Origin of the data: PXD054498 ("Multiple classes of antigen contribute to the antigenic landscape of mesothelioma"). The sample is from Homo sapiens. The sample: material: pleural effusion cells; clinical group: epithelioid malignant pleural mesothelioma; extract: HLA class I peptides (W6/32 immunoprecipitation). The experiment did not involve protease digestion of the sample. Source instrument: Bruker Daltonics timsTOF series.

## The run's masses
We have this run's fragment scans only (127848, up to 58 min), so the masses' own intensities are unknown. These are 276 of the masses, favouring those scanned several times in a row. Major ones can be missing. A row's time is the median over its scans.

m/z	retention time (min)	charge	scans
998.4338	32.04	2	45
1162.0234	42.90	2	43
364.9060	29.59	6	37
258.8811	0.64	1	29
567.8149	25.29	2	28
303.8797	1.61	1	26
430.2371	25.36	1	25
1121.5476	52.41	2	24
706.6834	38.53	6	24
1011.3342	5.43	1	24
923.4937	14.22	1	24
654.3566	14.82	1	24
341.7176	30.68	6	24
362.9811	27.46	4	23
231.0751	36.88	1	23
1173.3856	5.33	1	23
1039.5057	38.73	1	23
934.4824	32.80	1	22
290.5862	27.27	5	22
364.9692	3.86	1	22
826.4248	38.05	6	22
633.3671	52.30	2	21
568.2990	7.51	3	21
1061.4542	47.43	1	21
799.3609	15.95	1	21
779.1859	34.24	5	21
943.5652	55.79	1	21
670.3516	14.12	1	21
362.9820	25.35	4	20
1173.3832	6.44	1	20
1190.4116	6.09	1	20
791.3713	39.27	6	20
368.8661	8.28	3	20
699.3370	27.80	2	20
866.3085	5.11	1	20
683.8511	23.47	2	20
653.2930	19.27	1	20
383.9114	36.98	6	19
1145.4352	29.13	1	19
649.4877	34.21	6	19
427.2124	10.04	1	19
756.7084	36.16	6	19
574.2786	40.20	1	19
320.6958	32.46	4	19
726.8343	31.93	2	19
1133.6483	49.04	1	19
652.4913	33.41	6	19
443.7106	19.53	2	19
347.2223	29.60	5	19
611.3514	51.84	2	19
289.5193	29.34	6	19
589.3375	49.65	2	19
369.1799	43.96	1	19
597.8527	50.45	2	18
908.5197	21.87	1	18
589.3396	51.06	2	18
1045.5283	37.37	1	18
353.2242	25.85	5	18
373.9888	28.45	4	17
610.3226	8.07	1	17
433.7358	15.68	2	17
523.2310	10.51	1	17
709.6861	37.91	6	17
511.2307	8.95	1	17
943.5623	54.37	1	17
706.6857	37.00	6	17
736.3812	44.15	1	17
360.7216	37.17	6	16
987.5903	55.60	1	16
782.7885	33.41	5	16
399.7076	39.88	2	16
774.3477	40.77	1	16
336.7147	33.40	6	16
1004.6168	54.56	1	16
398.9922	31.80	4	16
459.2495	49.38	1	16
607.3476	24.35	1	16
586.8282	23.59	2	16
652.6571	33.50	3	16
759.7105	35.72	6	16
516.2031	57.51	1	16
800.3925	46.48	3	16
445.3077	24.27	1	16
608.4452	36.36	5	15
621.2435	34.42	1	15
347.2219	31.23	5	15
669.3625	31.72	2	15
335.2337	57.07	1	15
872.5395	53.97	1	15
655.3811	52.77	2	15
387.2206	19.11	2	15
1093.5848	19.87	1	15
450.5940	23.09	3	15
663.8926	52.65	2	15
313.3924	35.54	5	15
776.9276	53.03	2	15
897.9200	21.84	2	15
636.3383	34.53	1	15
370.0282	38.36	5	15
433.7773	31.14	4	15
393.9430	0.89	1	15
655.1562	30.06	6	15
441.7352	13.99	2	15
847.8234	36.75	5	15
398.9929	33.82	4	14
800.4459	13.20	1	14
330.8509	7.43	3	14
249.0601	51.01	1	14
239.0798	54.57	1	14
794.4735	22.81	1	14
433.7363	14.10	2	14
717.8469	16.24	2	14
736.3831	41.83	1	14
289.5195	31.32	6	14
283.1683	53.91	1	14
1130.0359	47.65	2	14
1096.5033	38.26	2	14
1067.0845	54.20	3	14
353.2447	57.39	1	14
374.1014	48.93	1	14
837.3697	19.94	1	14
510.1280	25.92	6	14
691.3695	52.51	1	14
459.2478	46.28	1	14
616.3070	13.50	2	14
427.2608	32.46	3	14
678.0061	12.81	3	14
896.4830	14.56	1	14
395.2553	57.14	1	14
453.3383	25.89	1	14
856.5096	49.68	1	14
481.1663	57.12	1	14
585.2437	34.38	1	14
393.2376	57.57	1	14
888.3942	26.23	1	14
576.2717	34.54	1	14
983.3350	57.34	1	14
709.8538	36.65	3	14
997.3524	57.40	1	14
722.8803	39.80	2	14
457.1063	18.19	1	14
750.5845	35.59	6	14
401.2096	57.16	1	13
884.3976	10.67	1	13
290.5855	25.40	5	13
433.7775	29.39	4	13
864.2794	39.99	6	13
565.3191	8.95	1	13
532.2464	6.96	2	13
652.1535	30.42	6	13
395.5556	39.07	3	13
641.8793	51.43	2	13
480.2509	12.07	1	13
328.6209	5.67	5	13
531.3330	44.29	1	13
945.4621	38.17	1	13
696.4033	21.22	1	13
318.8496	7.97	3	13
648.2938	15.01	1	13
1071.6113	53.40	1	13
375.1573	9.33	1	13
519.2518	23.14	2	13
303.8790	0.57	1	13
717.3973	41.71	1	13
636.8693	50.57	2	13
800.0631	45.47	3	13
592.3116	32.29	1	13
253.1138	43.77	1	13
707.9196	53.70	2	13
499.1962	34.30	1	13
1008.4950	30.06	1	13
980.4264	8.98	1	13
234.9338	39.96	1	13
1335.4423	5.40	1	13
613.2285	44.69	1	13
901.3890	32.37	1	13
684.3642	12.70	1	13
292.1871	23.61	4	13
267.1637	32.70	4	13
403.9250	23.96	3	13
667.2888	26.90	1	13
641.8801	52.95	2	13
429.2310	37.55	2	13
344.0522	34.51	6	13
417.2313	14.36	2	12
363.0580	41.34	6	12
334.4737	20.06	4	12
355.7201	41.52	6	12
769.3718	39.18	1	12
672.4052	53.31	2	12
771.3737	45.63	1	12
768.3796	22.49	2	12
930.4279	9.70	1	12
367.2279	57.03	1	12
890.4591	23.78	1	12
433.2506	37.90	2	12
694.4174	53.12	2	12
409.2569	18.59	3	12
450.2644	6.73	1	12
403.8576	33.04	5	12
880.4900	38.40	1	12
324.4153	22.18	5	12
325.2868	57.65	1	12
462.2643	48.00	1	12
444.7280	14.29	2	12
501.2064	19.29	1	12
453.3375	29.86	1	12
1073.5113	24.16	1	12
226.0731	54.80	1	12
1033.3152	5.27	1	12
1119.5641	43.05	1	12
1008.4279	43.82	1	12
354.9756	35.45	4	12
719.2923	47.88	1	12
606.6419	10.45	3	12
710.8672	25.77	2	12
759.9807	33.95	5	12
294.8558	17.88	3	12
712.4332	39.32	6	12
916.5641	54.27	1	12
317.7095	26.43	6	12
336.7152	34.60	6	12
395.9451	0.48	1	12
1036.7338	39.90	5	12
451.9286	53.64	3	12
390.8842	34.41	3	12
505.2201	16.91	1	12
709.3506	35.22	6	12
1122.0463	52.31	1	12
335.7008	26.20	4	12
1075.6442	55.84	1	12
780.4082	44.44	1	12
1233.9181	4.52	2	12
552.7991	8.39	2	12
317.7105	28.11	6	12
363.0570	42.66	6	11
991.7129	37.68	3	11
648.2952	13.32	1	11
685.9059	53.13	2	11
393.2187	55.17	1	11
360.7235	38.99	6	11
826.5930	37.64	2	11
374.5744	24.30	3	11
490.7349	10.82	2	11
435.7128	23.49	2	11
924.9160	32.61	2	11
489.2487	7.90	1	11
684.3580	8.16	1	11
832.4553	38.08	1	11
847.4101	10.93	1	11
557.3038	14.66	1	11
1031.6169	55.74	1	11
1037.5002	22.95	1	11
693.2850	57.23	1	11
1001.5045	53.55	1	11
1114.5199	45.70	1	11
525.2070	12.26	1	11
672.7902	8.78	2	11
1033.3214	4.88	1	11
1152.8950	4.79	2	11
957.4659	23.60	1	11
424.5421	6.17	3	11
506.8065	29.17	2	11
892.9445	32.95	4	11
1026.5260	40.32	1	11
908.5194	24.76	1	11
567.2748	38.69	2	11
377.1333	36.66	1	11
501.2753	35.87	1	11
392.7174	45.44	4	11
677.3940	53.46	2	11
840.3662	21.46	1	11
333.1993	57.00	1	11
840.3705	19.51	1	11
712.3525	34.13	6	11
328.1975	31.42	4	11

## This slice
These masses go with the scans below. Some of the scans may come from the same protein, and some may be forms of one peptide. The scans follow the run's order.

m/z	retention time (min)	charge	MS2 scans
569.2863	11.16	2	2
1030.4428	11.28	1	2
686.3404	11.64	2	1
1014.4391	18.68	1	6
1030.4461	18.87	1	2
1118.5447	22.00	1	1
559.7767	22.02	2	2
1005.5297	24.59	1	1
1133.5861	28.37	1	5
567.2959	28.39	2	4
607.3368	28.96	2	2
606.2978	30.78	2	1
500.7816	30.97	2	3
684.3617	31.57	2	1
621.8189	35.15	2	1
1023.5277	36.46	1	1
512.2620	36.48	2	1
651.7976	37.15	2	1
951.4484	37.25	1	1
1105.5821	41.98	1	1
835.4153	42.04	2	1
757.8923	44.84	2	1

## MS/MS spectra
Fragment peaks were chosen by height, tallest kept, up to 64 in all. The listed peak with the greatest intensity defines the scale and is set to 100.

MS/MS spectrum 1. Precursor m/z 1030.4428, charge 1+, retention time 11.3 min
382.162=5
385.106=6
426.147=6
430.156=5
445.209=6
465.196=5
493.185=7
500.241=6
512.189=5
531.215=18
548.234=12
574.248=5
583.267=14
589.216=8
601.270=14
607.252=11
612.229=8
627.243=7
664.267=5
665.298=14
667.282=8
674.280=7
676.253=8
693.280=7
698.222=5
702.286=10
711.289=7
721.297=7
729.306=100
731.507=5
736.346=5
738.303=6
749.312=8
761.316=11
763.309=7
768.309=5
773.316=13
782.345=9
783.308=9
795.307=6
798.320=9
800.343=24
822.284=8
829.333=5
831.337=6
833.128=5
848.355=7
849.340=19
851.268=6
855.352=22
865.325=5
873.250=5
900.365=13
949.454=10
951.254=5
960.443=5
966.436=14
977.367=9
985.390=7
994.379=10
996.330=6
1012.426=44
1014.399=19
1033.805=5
Sequence: TEAPTTM(+15.99)TY
Confidence: confident
Source protein: V-set and immunoglobulin domain-containing protein 4 (VSIG4, Q9Y279)
Assignments: 430.156 = y3; 500.241 = b5; 531.215 = y4; 548.234 = int. PTTM(+15.99)T; 583.267 = b6-H2O; 601.270 = b6; 711.289 = y6-H2O; 729.306 = y6; 736.346 = y7-CH4SO; 782.345 = y7-H2O; 800.343 = y7; 831.337 = b8-H2O; 849.340 = b8; 966.436 = p-CH4SO; 1012.426 = p-H2O

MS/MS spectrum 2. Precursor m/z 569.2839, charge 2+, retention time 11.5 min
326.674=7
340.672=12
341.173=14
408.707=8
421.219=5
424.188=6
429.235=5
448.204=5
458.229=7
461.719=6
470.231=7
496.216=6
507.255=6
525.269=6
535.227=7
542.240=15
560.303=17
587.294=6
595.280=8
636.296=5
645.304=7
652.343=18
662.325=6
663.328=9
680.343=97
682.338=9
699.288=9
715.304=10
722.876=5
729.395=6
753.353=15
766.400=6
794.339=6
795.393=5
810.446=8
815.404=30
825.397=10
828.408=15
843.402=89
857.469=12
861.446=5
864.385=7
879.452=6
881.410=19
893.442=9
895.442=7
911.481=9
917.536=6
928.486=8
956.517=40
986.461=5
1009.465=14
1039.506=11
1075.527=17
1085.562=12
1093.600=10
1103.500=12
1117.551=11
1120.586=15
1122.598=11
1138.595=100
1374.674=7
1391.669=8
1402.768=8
Sequence: KQQASHYLY
Confidence: confident
Source protein: Ribosomal RNA-processing protein 7 homolog A (RRP7A, Q9Y3A4)
Assignments: 340.672 = b6++; 424.188 = int. QASH; 458.229 = y3; 470.231 = b8-NH3++; 496.216 = y8-H2O++; 525.269 = b5-H2O; 595.280 = y4; 652.343 = a6; 662.325 = b6-H2O; 663.328 = b6-NH3; 680.343 = b6; 682.338 = y5; 753.353 = y6; 815.404 = a7; 825.397 = b7-H2O; 843.402 = b7; 864.385 = y7-NH3; 881.410 = y7; 928.486 = a8; 956.517 = b8; 1009.465 = y8

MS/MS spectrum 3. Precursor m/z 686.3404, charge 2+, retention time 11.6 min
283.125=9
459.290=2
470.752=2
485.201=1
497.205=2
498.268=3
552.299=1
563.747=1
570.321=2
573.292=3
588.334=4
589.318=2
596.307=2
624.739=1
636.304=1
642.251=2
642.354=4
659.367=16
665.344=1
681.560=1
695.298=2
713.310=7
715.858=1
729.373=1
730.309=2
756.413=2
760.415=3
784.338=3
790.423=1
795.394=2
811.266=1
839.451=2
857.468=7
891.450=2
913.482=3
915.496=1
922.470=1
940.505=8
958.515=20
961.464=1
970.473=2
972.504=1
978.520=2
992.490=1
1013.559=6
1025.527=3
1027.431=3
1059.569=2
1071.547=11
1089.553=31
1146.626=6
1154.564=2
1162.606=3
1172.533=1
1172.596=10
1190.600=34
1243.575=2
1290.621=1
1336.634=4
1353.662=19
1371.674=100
Sequence: KTKTEAPTTMTY
Confidence: confident
Source protein: V-set and immunoglobulin domain-containing protein 4 (VSIG4, Q9Y279)
Assignments: 283.125 = y2; 459.290 = b4; 470.752 = b9-H2O++; 497.205 = y4-H2O; 570.321 = b5-H2O; 588.334 = b5; 659.367 = b6; 695.298 = y6-H2O; 713.310 = y6; 756.413 = b7; 784.338 = y7; 839.451 = b8-H2O; 857.468 = b8; 940.505 = b9-H2O; 958.515 = b9; 1071.547 = b10-H2O; 1089.553 = b10; 1162.606 = a11; 1172.596 = b11-H2O; 1190.600 = b11; 1243.575 = y11; 1371.674 = p

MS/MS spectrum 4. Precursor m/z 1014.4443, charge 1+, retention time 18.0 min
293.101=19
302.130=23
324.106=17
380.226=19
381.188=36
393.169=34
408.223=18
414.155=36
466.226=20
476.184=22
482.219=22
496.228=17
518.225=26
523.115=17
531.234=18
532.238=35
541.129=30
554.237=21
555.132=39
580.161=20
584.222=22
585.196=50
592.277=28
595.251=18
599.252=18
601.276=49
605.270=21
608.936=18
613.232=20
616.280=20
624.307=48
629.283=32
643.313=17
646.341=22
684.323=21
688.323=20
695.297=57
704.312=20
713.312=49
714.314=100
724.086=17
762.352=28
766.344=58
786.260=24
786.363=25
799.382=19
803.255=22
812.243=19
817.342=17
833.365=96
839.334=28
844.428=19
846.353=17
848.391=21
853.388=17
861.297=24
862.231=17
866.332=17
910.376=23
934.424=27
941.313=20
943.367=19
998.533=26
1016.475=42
Relative to scan 1, the neutral mass is about 16.00 Da lighter. Recurring here: that scan's b6. Shifted by that mass: that scan's y3 to 414.155, y6 to 713.312.
Sequence: TEAPTTMTY
Confidence: confident
Source protein: V-set and immunoglobulin domain-containing protein 4 (VSIG4, Q9Y279)
Assignments: 302.130 = b3; 414.155 = y3; 482.219 = b5-H2O; 532.238 = int. PTTMT; 601.276 = b6; 695.297 = y6-H2O; 713.312 = y6; 714.314 = b7-H2O; 766.344 = y7-H2O; 833.365 = b8

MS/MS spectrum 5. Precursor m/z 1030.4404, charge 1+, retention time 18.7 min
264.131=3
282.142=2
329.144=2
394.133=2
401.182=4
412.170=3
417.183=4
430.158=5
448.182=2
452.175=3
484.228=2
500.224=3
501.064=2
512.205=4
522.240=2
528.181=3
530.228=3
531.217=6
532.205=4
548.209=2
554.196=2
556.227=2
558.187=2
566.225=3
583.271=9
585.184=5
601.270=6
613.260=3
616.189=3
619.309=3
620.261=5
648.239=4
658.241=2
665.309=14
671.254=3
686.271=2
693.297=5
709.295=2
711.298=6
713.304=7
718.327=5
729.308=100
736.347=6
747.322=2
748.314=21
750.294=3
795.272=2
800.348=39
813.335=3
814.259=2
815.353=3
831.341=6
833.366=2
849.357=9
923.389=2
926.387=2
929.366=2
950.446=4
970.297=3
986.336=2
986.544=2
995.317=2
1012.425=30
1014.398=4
Same precursor as scan 1, but 7 min later. Shared peaks include that scan's b6, b8, y3, y4, y6 and y7.
Sequence: TEAPTTM(+15.99)TY
Confidence: confident
Source protein: V-set and immunoglobulin domain-containing protein 4 (VSIG4, Q9Y279)
Assignments: 430.158 = y3; 500.224 = b5; 531.217 = y4; 583.271 = b6-H2O; 601.270 = b6; 665.309 = y6-CH4SO; 711.298 = y6-H2O; 729.308 = y6; 736.347 = y7-CH4SO; 748.314 = b7; 800.348 = y7; 831.341 = b8-H2O; 849.357 = b8; 929.366 = y8; 1012.425 = p-H2O

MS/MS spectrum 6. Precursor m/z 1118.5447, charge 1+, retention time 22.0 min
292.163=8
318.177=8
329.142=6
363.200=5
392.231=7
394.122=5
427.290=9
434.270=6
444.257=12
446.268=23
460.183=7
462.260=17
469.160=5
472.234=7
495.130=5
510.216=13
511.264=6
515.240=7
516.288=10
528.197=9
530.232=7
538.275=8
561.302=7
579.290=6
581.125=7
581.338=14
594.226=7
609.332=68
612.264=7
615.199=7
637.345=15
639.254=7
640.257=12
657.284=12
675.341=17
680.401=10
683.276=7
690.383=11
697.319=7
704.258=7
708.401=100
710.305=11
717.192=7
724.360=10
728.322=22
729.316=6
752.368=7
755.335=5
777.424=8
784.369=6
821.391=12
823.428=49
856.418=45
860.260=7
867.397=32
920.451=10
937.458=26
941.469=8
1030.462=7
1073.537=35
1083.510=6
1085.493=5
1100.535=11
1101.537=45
Sequence: VYKAFVDNY
Confidence: confident
Source protein: Active breakpoint cluster region-related protein (ABR, Q12979)
Assignments: 292.163 = int. YK; 318.177 = int. AFV; 329.142 = int. VDN; 363.200 = int. YKA; 434.270 = a4; 444.257 = b4-H2O; 446.268 = int. KAFV; 462.260 = b4; 510.216 = y4; 581.338 = a5; 609.332 = b5; 640.257 = y5-NH3; 657.284 = y5; 680.401 = a6; 690.383 = b6-H2O; 708.401 = b6; 710.305 = y6-H2O; 728.322 = y6; 729.316 = y6 iso1; 823.428 = b7; 856.418 = y7; 920.451 = b8-NH3; 937.458 = b8; 1100.535 = p-H2O; 1101.537 = p-NH3

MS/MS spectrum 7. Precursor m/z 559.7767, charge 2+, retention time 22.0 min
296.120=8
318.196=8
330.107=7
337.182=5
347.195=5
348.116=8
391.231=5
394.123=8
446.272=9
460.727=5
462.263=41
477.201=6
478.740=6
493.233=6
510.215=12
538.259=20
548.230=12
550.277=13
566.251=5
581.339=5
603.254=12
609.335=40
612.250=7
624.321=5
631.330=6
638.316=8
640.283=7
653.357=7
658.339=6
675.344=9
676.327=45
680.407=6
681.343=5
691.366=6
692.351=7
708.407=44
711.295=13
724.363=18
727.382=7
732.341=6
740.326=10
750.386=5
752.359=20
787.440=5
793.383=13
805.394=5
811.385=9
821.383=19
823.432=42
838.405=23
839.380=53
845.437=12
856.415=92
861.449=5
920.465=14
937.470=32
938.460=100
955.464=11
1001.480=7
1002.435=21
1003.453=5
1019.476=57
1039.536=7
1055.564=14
The same neutral mass as scan 6, in a different charge state and at about the same time. The peaks in common include that scan's b4, b5, b6, b7, b8, y4 and y7.
Sequence: VYKAFVDNY
Confidence: confident
Source protein: Active breakpoint cluster region-related protein (ABR, Q12979)
Assignments: 296.120 = y2; 391.231 = b3; 394.123 = y3-NH3; 446.272 = int. KAFV; 460.727 = b8-NH3++; 462.263 = b4; 510.215 = y4; 581.339 = a5; 609.335 = b5; 680.407 = a6; 708.407 = b6; 711.295 = y6-NH3; 823.432 = b7; 838.405 = y7-H2O; 839.380 = y7-NH3; 856.415 = y7; 937.470 = b8; 1019.476 = y8

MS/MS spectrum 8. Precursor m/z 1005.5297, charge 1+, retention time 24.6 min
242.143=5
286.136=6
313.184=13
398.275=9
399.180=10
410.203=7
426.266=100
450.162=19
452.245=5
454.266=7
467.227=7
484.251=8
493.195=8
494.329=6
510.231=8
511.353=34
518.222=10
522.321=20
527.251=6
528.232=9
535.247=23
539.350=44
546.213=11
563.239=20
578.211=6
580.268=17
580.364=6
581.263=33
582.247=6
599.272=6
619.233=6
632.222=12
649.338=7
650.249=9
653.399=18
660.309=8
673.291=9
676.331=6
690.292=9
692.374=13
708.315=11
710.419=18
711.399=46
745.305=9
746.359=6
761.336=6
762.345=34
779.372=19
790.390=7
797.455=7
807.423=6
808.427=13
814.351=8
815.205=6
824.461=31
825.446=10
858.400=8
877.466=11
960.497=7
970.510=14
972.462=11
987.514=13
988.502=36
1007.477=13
Sequence: IIAQINGNY
Confidence: confident
Source protein: V-set and immunoglobulin domain-containing protein 4 (VSIG4, Q9Y279)
Assignments: 313.184 = int. IAQ; 398.275 = a4; 426.266 = b4; 450.162 = y4-NH3; 511.353 = a5; 522.321 = b5-NH3; 539.350 = b5; 563.239 = y5-NH3; 580.268 = y5; 653.399 = b6; 708.315 = y6; 710.419 = b7; 762.345 = y7-NH3; 779.372 = y7; 807.423 = b8-NH3; 824.461 = b8; 987.514 = p-H2O; 988.502 = p-NH3

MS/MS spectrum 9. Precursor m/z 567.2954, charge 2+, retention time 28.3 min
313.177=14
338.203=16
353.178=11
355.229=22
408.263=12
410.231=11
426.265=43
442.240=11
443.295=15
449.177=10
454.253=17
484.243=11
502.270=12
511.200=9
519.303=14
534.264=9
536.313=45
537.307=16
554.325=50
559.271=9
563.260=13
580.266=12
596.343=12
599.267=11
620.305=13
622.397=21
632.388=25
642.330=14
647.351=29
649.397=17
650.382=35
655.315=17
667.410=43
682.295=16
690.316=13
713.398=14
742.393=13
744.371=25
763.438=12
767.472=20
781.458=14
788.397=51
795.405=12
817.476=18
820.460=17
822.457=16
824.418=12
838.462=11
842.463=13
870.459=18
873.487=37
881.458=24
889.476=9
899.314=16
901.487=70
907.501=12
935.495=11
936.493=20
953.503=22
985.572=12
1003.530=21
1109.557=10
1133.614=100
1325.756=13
Relative to scan 8, this peptide measures about 128.05 Da heavier. Recurring here: scan 8's y5. Shifted by that mass: scan 8's b4 to 554.325 (b5 here), b5 to 667.410 (b6 here), b6 to 781.458 (b7 here), b7 to 838.462 (b8 here).
Sequence: QIIAQINGNY
Confidence: confident
Source protein: V-set and immunoglobulin domain-containing protein 4 (VSIG4, Q9Y279)
Assignments: 338.203 = b3-NH3; 355.229 = b3; 408.263 = b4-H2O; 426.265 = b4; 449.177 = y4-H2O; 536.313 = b5-H2O; 537.307 = b5-NH3; 554.325 = b5; 580.266 = y5; 649.397 = b6-H2O; 650.382 = b6-NH3; 667.410 = b6; 763.438 = b7-H2O; 781.458 = b7; 820.460 = b8-H2O; 838.462 = b8; 935.495 = b9-NH3

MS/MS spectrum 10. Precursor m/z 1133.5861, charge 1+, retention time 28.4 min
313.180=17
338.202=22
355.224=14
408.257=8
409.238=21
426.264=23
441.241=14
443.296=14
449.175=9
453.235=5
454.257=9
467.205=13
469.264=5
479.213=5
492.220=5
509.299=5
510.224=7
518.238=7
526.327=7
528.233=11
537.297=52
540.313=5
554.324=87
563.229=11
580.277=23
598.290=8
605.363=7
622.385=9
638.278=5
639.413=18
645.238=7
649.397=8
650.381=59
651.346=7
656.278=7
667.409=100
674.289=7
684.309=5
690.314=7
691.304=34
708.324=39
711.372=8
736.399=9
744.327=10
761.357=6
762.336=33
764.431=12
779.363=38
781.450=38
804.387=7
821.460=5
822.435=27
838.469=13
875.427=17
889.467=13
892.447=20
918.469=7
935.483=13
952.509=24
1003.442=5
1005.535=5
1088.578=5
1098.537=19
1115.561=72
Same neutral mass as scan 9, at another charge and at about the same time. The peaks in common include that scan's b3, b4, b5, b6, b7, b8 and y5.
Sequence: QIIAQINGNY
Confidence: confident
Source protein: V-set and immunoglobulin domain-containing protein 4 (VSIG4, Q9Y279)
Assignments: 313.180 = int. IAQ; 355.224 = b3; 426.264 = b4; 449.175 = y4-H2O; 526.327 = a5; 537.297 = b5-NH3; 554.324 = b5; 580.277 = y5; 639.413 = a6; 649.397 = b6-H2O; 650.381 = b6-NH3; 667.409 = b6; 691.304 = y6-NH3; 708.324 = y6; 762.336 = y7-NH3; 764.431 = b7-NH3; 779.363 = y7; 781.450 = b7; 838.469 = b8; 875.427 = y8-NH3; 892.447 = y8; 935.483 = b9-NH3; 952.509 = b9; 1005.535 = y9; 1115.561 = p-H2O

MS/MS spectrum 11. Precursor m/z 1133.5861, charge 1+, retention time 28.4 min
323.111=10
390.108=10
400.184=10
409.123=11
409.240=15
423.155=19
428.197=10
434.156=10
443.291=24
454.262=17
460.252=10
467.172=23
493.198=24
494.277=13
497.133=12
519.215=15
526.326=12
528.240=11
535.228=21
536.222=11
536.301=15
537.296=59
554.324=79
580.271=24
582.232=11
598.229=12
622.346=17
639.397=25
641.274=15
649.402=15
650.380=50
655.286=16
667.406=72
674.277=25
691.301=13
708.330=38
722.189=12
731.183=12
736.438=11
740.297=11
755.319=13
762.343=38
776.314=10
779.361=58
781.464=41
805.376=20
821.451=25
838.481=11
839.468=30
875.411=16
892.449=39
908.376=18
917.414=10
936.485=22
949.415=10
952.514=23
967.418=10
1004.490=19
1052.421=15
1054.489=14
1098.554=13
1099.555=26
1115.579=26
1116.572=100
Same precursor as scan 10 and at about the same time. Shared peaks include that scan's b6, b7, b8, b9, y5, y6, y7 and y8.
Sequence: QIIAQINGNY
Confidence: confident
Source protein: V-set and immunoglobulin domain-containing protein 4 (VSIG4, Q9Y279)
Assignments: 526.326 = a5; 536.301 = b5-H2O; 537.296 = b5-NH3; 554.324 = b5; 580.271 = y5; 649.402 = b6-H2O; 650.380 = b6-NH3; 667.406 = b6; 691.301 = y6-NH3; 708.330 = y6; 762.343 = y7-NH3; 779.361 = y7; 781.464 = b7; 821.451 = b8-NH3; 838.481 = b8; 875.411 = y8-NH3; 892.449 = y8; 952.514 = b9; 1115.579 = p-H2O; 1116.572 = p-NH3

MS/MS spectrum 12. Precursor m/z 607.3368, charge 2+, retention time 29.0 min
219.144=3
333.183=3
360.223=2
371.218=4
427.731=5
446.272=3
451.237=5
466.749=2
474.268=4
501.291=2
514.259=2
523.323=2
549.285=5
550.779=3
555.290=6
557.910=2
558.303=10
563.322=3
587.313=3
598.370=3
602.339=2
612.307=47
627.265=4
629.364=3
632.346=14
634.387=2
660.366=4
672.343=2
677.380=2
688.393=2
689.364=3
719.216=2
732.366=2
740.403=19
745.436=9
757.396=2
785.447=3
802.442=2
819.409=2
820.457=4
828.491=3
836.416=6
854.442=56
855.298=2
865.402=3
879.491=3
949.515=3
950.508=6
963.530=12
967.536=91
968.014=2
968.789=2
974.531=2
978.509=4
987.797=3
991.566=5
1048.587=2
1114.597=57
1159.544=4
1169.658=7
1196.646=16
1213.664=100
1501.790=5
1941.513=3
Sequence: VFINKGKGFGF
Confidence: confident
Source protein: Splicing factor, proline- and glutamine-rich (SFPQ, P23246)
Assignments: 219.144 = a2; 360.223 = b3; 427.731 = y8++; 446.272 = a4; 474.268 = b4; 549.285 = y10-NH3++; 555.290 = y5; 612.307 = y6; 740.403 = y7; 854.442 = y8; 950.508 = y9-NH3; 967.536 = y9; 974.531 = b9-NH3; 991.566 = b9; 1048.587 = b10; 1114.597 = y10; 1213.664 = p

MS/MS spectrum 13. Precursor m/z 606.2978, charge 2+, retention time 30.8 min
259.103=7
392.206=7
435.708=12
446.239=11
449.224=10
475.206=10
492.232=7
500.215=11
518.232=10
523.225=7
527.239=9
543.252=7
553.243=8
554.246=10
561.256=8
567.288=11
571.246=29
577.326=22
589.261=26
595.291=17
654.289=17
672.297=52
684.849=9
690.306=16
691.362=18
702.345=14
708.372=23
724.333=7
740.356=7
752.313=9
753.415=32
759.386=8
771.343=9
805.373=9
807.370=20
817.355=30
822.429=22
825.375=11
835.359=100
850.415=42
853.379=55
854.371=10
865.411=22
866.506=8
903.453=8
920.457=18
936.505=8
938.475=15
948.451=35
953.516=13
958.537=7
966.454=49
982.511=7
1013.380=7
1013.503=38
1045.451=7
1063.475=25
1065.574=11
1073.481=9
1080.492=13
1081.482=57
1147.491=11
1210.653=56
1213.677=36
Sequence: EEMKATYINL
Confidence: confident
Source protein: CUE domain-containing protein 2 (CUEDC2, Q9H467)
Assignments: 475.206 = b8-NH3++; 500.215 = b4-H2O; 518.232 = b4; 571.246 = b5-H2O; 589.261 = b5; 672.297 = b6-H2O; 690.306 = b6; 825.375 = a7; 835.359 = b7-H2O; 853.379 = b7; 854.371 = b7 iso1; 948.451 = b8-H2O; 953.516 = y8; 966.454 = b8; 1063.475 = b9-NH3; 1080.492 = b9

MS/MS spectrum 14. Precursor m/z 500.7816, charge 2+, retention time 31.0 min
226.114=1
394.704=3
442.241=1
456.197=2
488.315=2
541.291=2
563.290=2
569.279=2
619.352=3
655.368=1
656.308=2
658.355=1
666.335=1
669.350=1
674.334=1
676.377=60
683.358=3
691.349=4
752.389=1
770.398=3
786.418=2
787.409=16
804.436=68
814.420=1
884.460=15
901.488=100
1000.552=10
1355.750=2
Sequence: VPQGMRISL
Confidence: confident
Source protein: V-set and immunoglobulin domain-containing protein 4 (VSIG4, Q9Y279)
Assignments: 226.114 = int. PQ; 442.241 = y8-H2O++; 488.315 = y4; 619.352 = y5; 669.350 = b6; 676.377 = y6; 683.358 = int. PQGMRI; 786.418 = y7-H2O; 787.409 = y7-NH3; 804.436 = y7; 884.460 = y8-NH3; 901.488 = y8; 1000.552 = p

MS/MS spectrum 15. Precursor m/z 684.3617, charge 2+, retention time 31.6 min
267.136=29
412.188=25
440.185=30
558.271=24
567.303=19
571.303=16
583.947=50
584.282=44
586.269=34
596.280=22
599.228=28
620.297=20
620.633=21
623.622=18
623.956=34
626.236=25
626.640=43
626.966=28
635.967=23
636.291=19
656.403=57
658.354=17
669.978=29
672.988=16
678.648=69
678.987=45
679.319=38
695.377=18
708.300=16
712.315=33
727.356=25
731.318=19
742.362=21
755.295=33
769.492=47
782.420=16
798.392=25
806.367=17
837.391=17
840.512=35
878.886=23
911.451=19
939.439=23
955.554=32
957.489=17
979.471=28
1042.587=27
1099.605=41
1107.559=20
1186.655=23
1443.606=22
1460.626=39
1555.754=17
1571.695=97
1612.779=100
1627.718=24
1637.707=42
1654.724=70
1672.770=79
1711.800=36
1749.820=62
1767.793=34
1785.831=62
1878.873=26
Sequence: LFKPAVIADSGSY
Confidence: confident
Source protein: V-set and immunoglobulin domain-containing protein 4 (VSIG4, Q9Y279)
Assignments: 599.228 = y6; 656.403 = b6; 712.315 = y7; 769.492 = b7; 955.554 = b9; 979.471 = y10; 1042.587 = b10; 1099.605 = b11; 1107.559 = y11; 1186.655 = b12

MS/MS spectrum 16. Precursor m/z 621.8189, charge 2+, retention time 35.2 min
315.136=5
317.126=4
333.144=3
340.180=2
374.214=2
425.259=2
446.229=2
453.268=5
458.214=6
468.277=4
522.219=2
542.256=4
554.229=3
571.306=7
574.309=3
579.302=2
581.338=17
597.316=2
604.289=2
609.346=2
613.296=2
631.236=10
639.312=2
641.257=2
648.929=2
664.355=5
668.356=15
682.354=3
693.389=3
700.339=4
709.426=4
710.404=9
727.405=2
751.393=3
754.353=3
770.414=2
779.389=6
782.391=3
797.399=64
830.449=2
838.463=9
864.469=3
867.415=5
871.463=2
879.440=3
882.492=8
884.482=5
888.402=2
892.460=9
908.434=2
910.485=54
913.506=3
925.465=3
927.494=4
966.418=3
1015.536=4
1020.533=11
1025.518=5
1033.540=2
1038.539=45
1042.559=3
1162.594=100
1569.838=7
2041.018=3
Sequence: AEEKPIEIQW
Confidence: confident
Source protein: Ribosome biogenesis protein BRX1 homolog (BRIX1, Q8TDN6)
Assignments: 333.144 = y2; 340.180 = int. PIE; 446.229 = y3; 453.268 = int. PIEI; 458.214 = b4; 468.277 = int. EKPI; 613.296 = p-NH3++; 668.356 = b6; 779.389 = b7-H2O; 797.399 = b7; 882.492 = a8; 892.460 = b8-H2O; 910.485 = b8; 913.506 = y7; 1020.533 = b9-H2O; 1025.518 = y8-NH3; 1038.539 = b9; 1042.559 = y8

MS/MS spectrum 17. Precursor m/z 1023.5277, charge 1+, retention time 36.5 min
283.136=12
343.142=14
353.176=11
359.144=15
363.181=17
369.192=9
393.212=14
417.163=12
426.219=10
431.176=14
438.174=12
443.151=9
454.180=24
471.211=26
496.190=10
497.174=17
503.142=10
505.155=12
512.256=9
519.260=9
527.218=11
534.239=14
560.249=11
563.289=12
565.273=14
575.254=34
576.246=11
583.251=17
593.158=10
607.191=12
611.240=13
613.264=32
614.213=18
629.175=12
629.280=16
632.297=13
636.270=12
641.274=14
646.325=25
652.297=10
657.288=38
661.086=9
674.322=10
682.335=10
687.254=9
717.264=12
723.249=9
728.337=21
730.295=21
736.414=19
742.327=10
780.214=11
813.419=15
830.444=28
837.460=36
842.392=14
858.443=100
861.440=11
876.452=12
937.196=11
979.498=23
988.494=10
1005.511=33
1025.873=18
Sequence: GETMRVAIF
Confidence: confident
Source protein: V-set and immunoglobulin domain-containing protein 4 (VSIG4, Q9Y279)
Assignments: 575.254 = b5; 646.325 = a6; 657.288 = b6-NH3; 674.322 = b6; 728.337 = b7-NH3; 736.414 = y6; 830.444 = a8; 837.460 = y7; 858.443 = b8; 1005.511 = p-H2O

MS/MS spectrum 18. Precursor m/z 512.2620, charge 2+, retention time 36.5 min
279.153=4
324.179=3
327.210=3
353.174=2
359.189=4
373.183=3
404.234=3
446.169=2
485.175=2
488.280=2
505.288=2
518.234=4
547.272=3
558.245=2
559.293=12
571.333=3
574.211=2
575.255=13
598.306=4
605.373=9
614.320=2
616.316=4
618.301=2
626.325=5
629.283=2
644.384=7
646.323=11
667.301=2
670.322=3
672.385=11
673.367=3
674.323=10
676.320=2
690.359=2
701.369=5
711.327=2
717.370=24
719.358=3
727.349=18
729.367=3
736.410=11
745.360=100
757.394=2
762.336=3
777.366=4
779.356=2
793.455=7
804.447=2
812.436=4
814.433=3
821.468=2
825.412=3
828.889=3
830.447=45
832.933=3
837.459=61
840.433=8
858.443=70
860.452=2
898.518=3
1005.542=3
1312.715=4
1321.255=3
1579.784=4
The same neutral mass as scan 17, in a different charge state and at about the same time. Recurring here: that scan's b5, b6, b8, y6 and y7.
Sequence: GETMRVAIF
Confidence: confident
Source protein: V-set and immunoglobulin domain-containing protein 4 (VSIG4, Q9Y279)
Assignments: 327.210 = int. RVA; 373.183 = b7++; 518.234 = int. ETMR; 575.255 = b5; 605.373 = y5; 646.323 = a6; 674.323 = b6; 717.370 = a7; 727.349 = b7-H2O; 736.410 = y6; 745.360 = b7; 830.447 = a8; 837.459 = y7; 840.433 = b8-H2O; 858.443 = b8

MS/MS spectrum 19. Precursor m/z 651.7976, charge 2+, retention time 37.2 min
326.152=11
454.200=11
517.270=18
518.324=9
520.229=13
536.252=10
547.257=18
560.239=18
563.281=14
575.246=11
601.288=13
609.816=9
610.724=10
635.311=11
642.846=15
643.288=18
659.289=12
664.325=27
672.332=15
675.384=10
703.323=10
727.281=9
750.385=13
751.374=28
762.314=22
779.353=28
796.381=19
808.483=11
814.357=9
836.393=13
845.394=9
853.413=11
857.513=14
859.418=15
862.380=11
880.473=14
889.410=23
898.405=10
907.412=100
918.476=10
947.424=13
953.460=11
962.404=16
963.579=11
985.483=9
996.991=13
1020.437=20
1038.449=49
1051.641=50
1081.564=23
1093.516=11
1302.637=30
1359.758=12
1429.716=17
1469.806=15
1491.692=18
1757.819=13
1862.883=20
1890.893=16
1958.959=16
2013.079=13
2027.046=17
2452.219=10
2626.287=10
Sequence: IYASQTDQMVF
Confidence: confident
Source protein: Charged multivesicular body protein 7 (CHMP7, Q8WUX9)
Assignments: 563.281 = b5; 643.288 = p-NH3++; 664.325 = b6; 779.353 = b7; 889.410 = b8-H2O; 907.412 = b8; 1020.437 = b9-H2O; 1038.449 = b9

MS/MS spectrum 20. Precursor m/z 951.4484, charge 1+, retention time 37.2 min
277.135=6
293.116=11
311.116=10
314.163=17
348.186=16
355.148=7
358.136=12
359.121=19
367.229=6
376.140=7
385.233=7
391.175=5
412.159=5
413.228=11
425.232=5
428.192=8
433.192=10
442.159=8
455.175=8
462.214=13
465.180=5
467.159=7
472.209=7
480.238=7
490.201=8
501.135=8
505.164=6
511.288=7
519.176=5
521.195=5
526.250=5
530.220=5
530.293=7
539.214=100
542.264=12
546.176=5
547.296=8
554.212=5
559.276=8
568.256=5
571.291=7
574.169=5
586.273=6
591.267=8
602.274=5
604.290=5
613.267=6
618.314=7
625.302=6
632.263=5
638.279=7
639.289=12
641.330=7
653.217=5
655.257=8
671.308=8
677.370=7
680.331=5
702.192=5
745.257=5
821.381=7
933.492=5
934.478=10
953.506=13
Sequence: AELVPMEY
Confidence: confident
Source protein: BCL2/adenovirus E1B 19 kDa protein-interacting protein 2 (BNIP2, Q12982)
Assignments: 311.116 = y2; 314.163 = b3; 358.136 = int. PME; 413.228 = b4; 442.159 = y3; 521.195 = y4-H2O; 539.214 = y4; 638.279 = y5; 641.330 = b6

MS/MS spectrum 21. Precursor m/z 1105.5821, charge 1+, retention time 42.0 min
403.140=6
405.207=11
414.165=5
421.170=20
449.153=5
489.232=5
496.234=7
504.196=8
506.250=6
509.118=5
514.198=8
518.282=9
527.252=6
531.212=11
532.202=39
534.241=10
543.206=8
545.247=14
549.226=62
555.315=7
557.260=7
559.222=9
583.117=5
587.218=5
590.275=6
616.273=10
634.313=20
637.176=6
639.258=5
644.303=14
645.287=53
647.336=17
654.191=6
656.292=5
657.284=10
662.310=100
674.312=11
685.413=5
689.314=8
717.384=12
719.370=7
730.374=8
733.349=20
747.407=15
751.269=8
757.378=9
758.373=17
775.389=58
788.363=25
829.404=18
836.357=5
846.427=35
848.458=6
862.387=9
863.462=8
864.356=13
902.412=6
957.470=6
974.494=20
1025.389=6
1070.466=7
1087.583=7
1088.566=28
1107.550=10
Sequence: QEYQIIAQI
Confidence: confident
Source protein: V-set and immunoglobulin domain-containing protein 4 (VSIG4, Q9Y279)
Assignments: 405.207 = int. YQI; 421.170 = b3; 531.212 = b4-H2O; 532.202 = b4-NH3; 549.226 = b4; 634.313 = a5; 644.303 = b5-H2O; 645.287 = b5-NH3; 662.310 = b5; 685.413 = y6; 747.407 = a6; 757.378 = b6-H2O; 758.373 = b6-NH3; 775.389 = b6; 829.404 = b7-NH3; 846.427 = b7; 848.458 = y7; 957.470 = b8-NH3; 974.494 = b8; 1087.583 = p-H2O; 1088.566 = p-NH3

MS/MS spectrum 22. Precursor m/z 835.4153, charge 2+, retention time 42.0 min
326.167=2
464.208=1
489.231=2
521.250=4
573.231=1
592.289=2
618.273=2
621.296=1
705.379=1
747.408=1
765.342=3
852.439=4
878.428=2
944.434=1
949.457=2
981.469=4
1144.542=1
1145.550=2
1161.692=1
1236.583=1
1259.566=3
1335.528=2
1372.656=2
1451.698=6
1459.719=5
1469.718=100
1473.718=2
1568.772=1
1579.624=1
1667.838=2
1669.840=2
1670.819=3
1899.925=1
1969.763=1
Sequence: TVPLDYEFLATEGKS
Confidence: confident
Source protein: V-set and immunoglobulin domain-containing protein 4 (VSIG4, Q9Y279)
Assignments: 326.167 = int. PLD; 489.231 = int. PLDY; 521.250 = y5; 592.289 = y6; 618.273 = int. PLDYE; 705.379 = y7; 765.342 = int. PLDYEF; 852.439 = y8; 981.469 = y9; 1144.542 = y10; 1259.566 = y11; 1372.656 = y12; 1451.698 = y13-H2O; 1469.718 = y13; 1568.772 = y14; 1669.840 = p; 1670.819 = p iso1

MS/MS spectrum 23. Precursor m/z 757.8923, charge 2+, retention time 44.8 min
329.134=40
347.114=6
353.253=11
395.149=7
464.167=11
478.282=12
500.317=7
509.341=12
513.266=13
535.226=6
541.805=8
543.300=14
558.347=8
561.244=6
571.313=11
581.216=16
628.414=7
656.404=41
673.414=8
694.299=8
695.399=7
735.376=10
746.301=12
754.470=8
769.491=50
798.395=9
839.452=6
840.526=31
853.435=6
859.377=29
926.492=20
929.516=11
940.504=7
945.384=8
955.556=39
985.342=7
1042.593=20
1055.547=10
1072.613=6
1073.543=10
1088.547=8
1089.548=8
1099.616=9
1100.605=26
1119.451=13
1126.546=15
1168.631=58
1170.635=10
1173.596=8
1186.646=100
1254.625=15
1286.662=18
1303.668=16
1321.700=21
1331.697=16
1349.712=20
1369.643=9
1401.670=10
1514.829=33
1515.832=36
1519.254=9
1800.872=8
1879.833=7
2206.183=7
Against scan 15, this peptide measures about 147.06 Da heavier. Shared peaks include that scan's b6, b7, b9, b10, b11 and b12. Shifted by that mass: that scan's y6 to 746.301 (y7 here), y7 to 859.377 (y8 here), y10 to 1126.546 (y11 here), y11 to 1254.625 (y12 here).
Sequence: LFKPAVIADSGSYF
Confidence: confident
Source protein: V-set and immunoglobulin domain-containing protein 4 (VSIG4, Q9Y279)
Assignments: 347.114 = int. DSGS; 395.149 = int. SGSY; 478.282 = b9++; 541.805 = b11-NH3++; 628.414 = a6; 656.404 = b6; 746.301 = y7; 769.491 = b7; 840.526 = b8; 859.377 = y8; 955.556 = b9; 1042.593 = b10; 1099.616 = b11; 1126.546 = y11; 1168.631 = b12-H2O; 1186.646 = b12; 1254.625 = y12; 1321.700 = a13; 1331.697 = b13-H2O; 1349.712 = b13; 1401.670 = y13

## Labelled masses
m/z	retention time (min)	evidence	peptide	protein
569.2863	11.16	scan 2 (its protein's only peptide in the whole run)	KQQASHYLY	RRP7A (rests on one peptide)
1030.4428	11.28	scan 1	TEAPTTM(+15.99)TY	VSIG4
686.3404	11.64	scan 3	KTKTEAPTTMTY	VSIG4
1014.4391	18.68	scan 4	TEAPTTMTY	VSIG4
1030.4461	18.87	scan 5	TEAPTTM(+15.99)TY	VSIG4
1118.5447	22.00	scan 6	VYKAFVDNY	ABR
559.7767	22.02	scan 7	VYKAFVDNY	ABR
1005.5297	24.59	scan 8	IIAQINGNY	VSIG4
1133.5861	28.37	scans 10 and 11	QIIAQINGNY	VSIG4
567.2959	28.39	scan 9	QIIAQINGNY	VSIG4
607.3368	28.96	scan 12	VFINKGKGFGF	SFPQ
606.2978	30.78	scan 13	EEMKATYINL	CUEDC2
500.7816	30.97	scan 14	VPQGMRISL	VSIG4
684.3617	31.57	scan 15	LFKPAVIADSGSY	VSIG4
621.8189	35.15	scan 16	AEEKPIEIQW	BRIX1
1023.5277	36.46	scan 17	GETMRVAIF	VSIG4
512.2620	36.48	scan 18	GETMRVAIF	VSIG4
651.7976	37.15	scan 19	IYASQTDQMVF	CHMP7
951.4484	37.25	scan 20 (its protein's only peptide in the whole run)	AELVPMEY	BNIP2 (rests on one peptide)
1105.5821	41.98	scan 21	QEYQIIAQI	VSIG4
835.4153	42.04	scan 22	TVPLDYEFLATEGKS	VSIG4
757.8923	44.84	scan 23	LFKPAVIADSGSYF	VSIG4

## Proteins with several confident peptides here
- Scans 1, 3, 4, 5, 8, 9, 10, 11, 14, 15, 17, 18, 21, 22 and 23: 10 peptides of V-set and immunoglobulin domain-containing protein 4 (VSIG4, Q9Y279). These scans cover residues 155-163, 197-210, 238-249, 331-339, 365-377 and 383-397 of its 399 residues.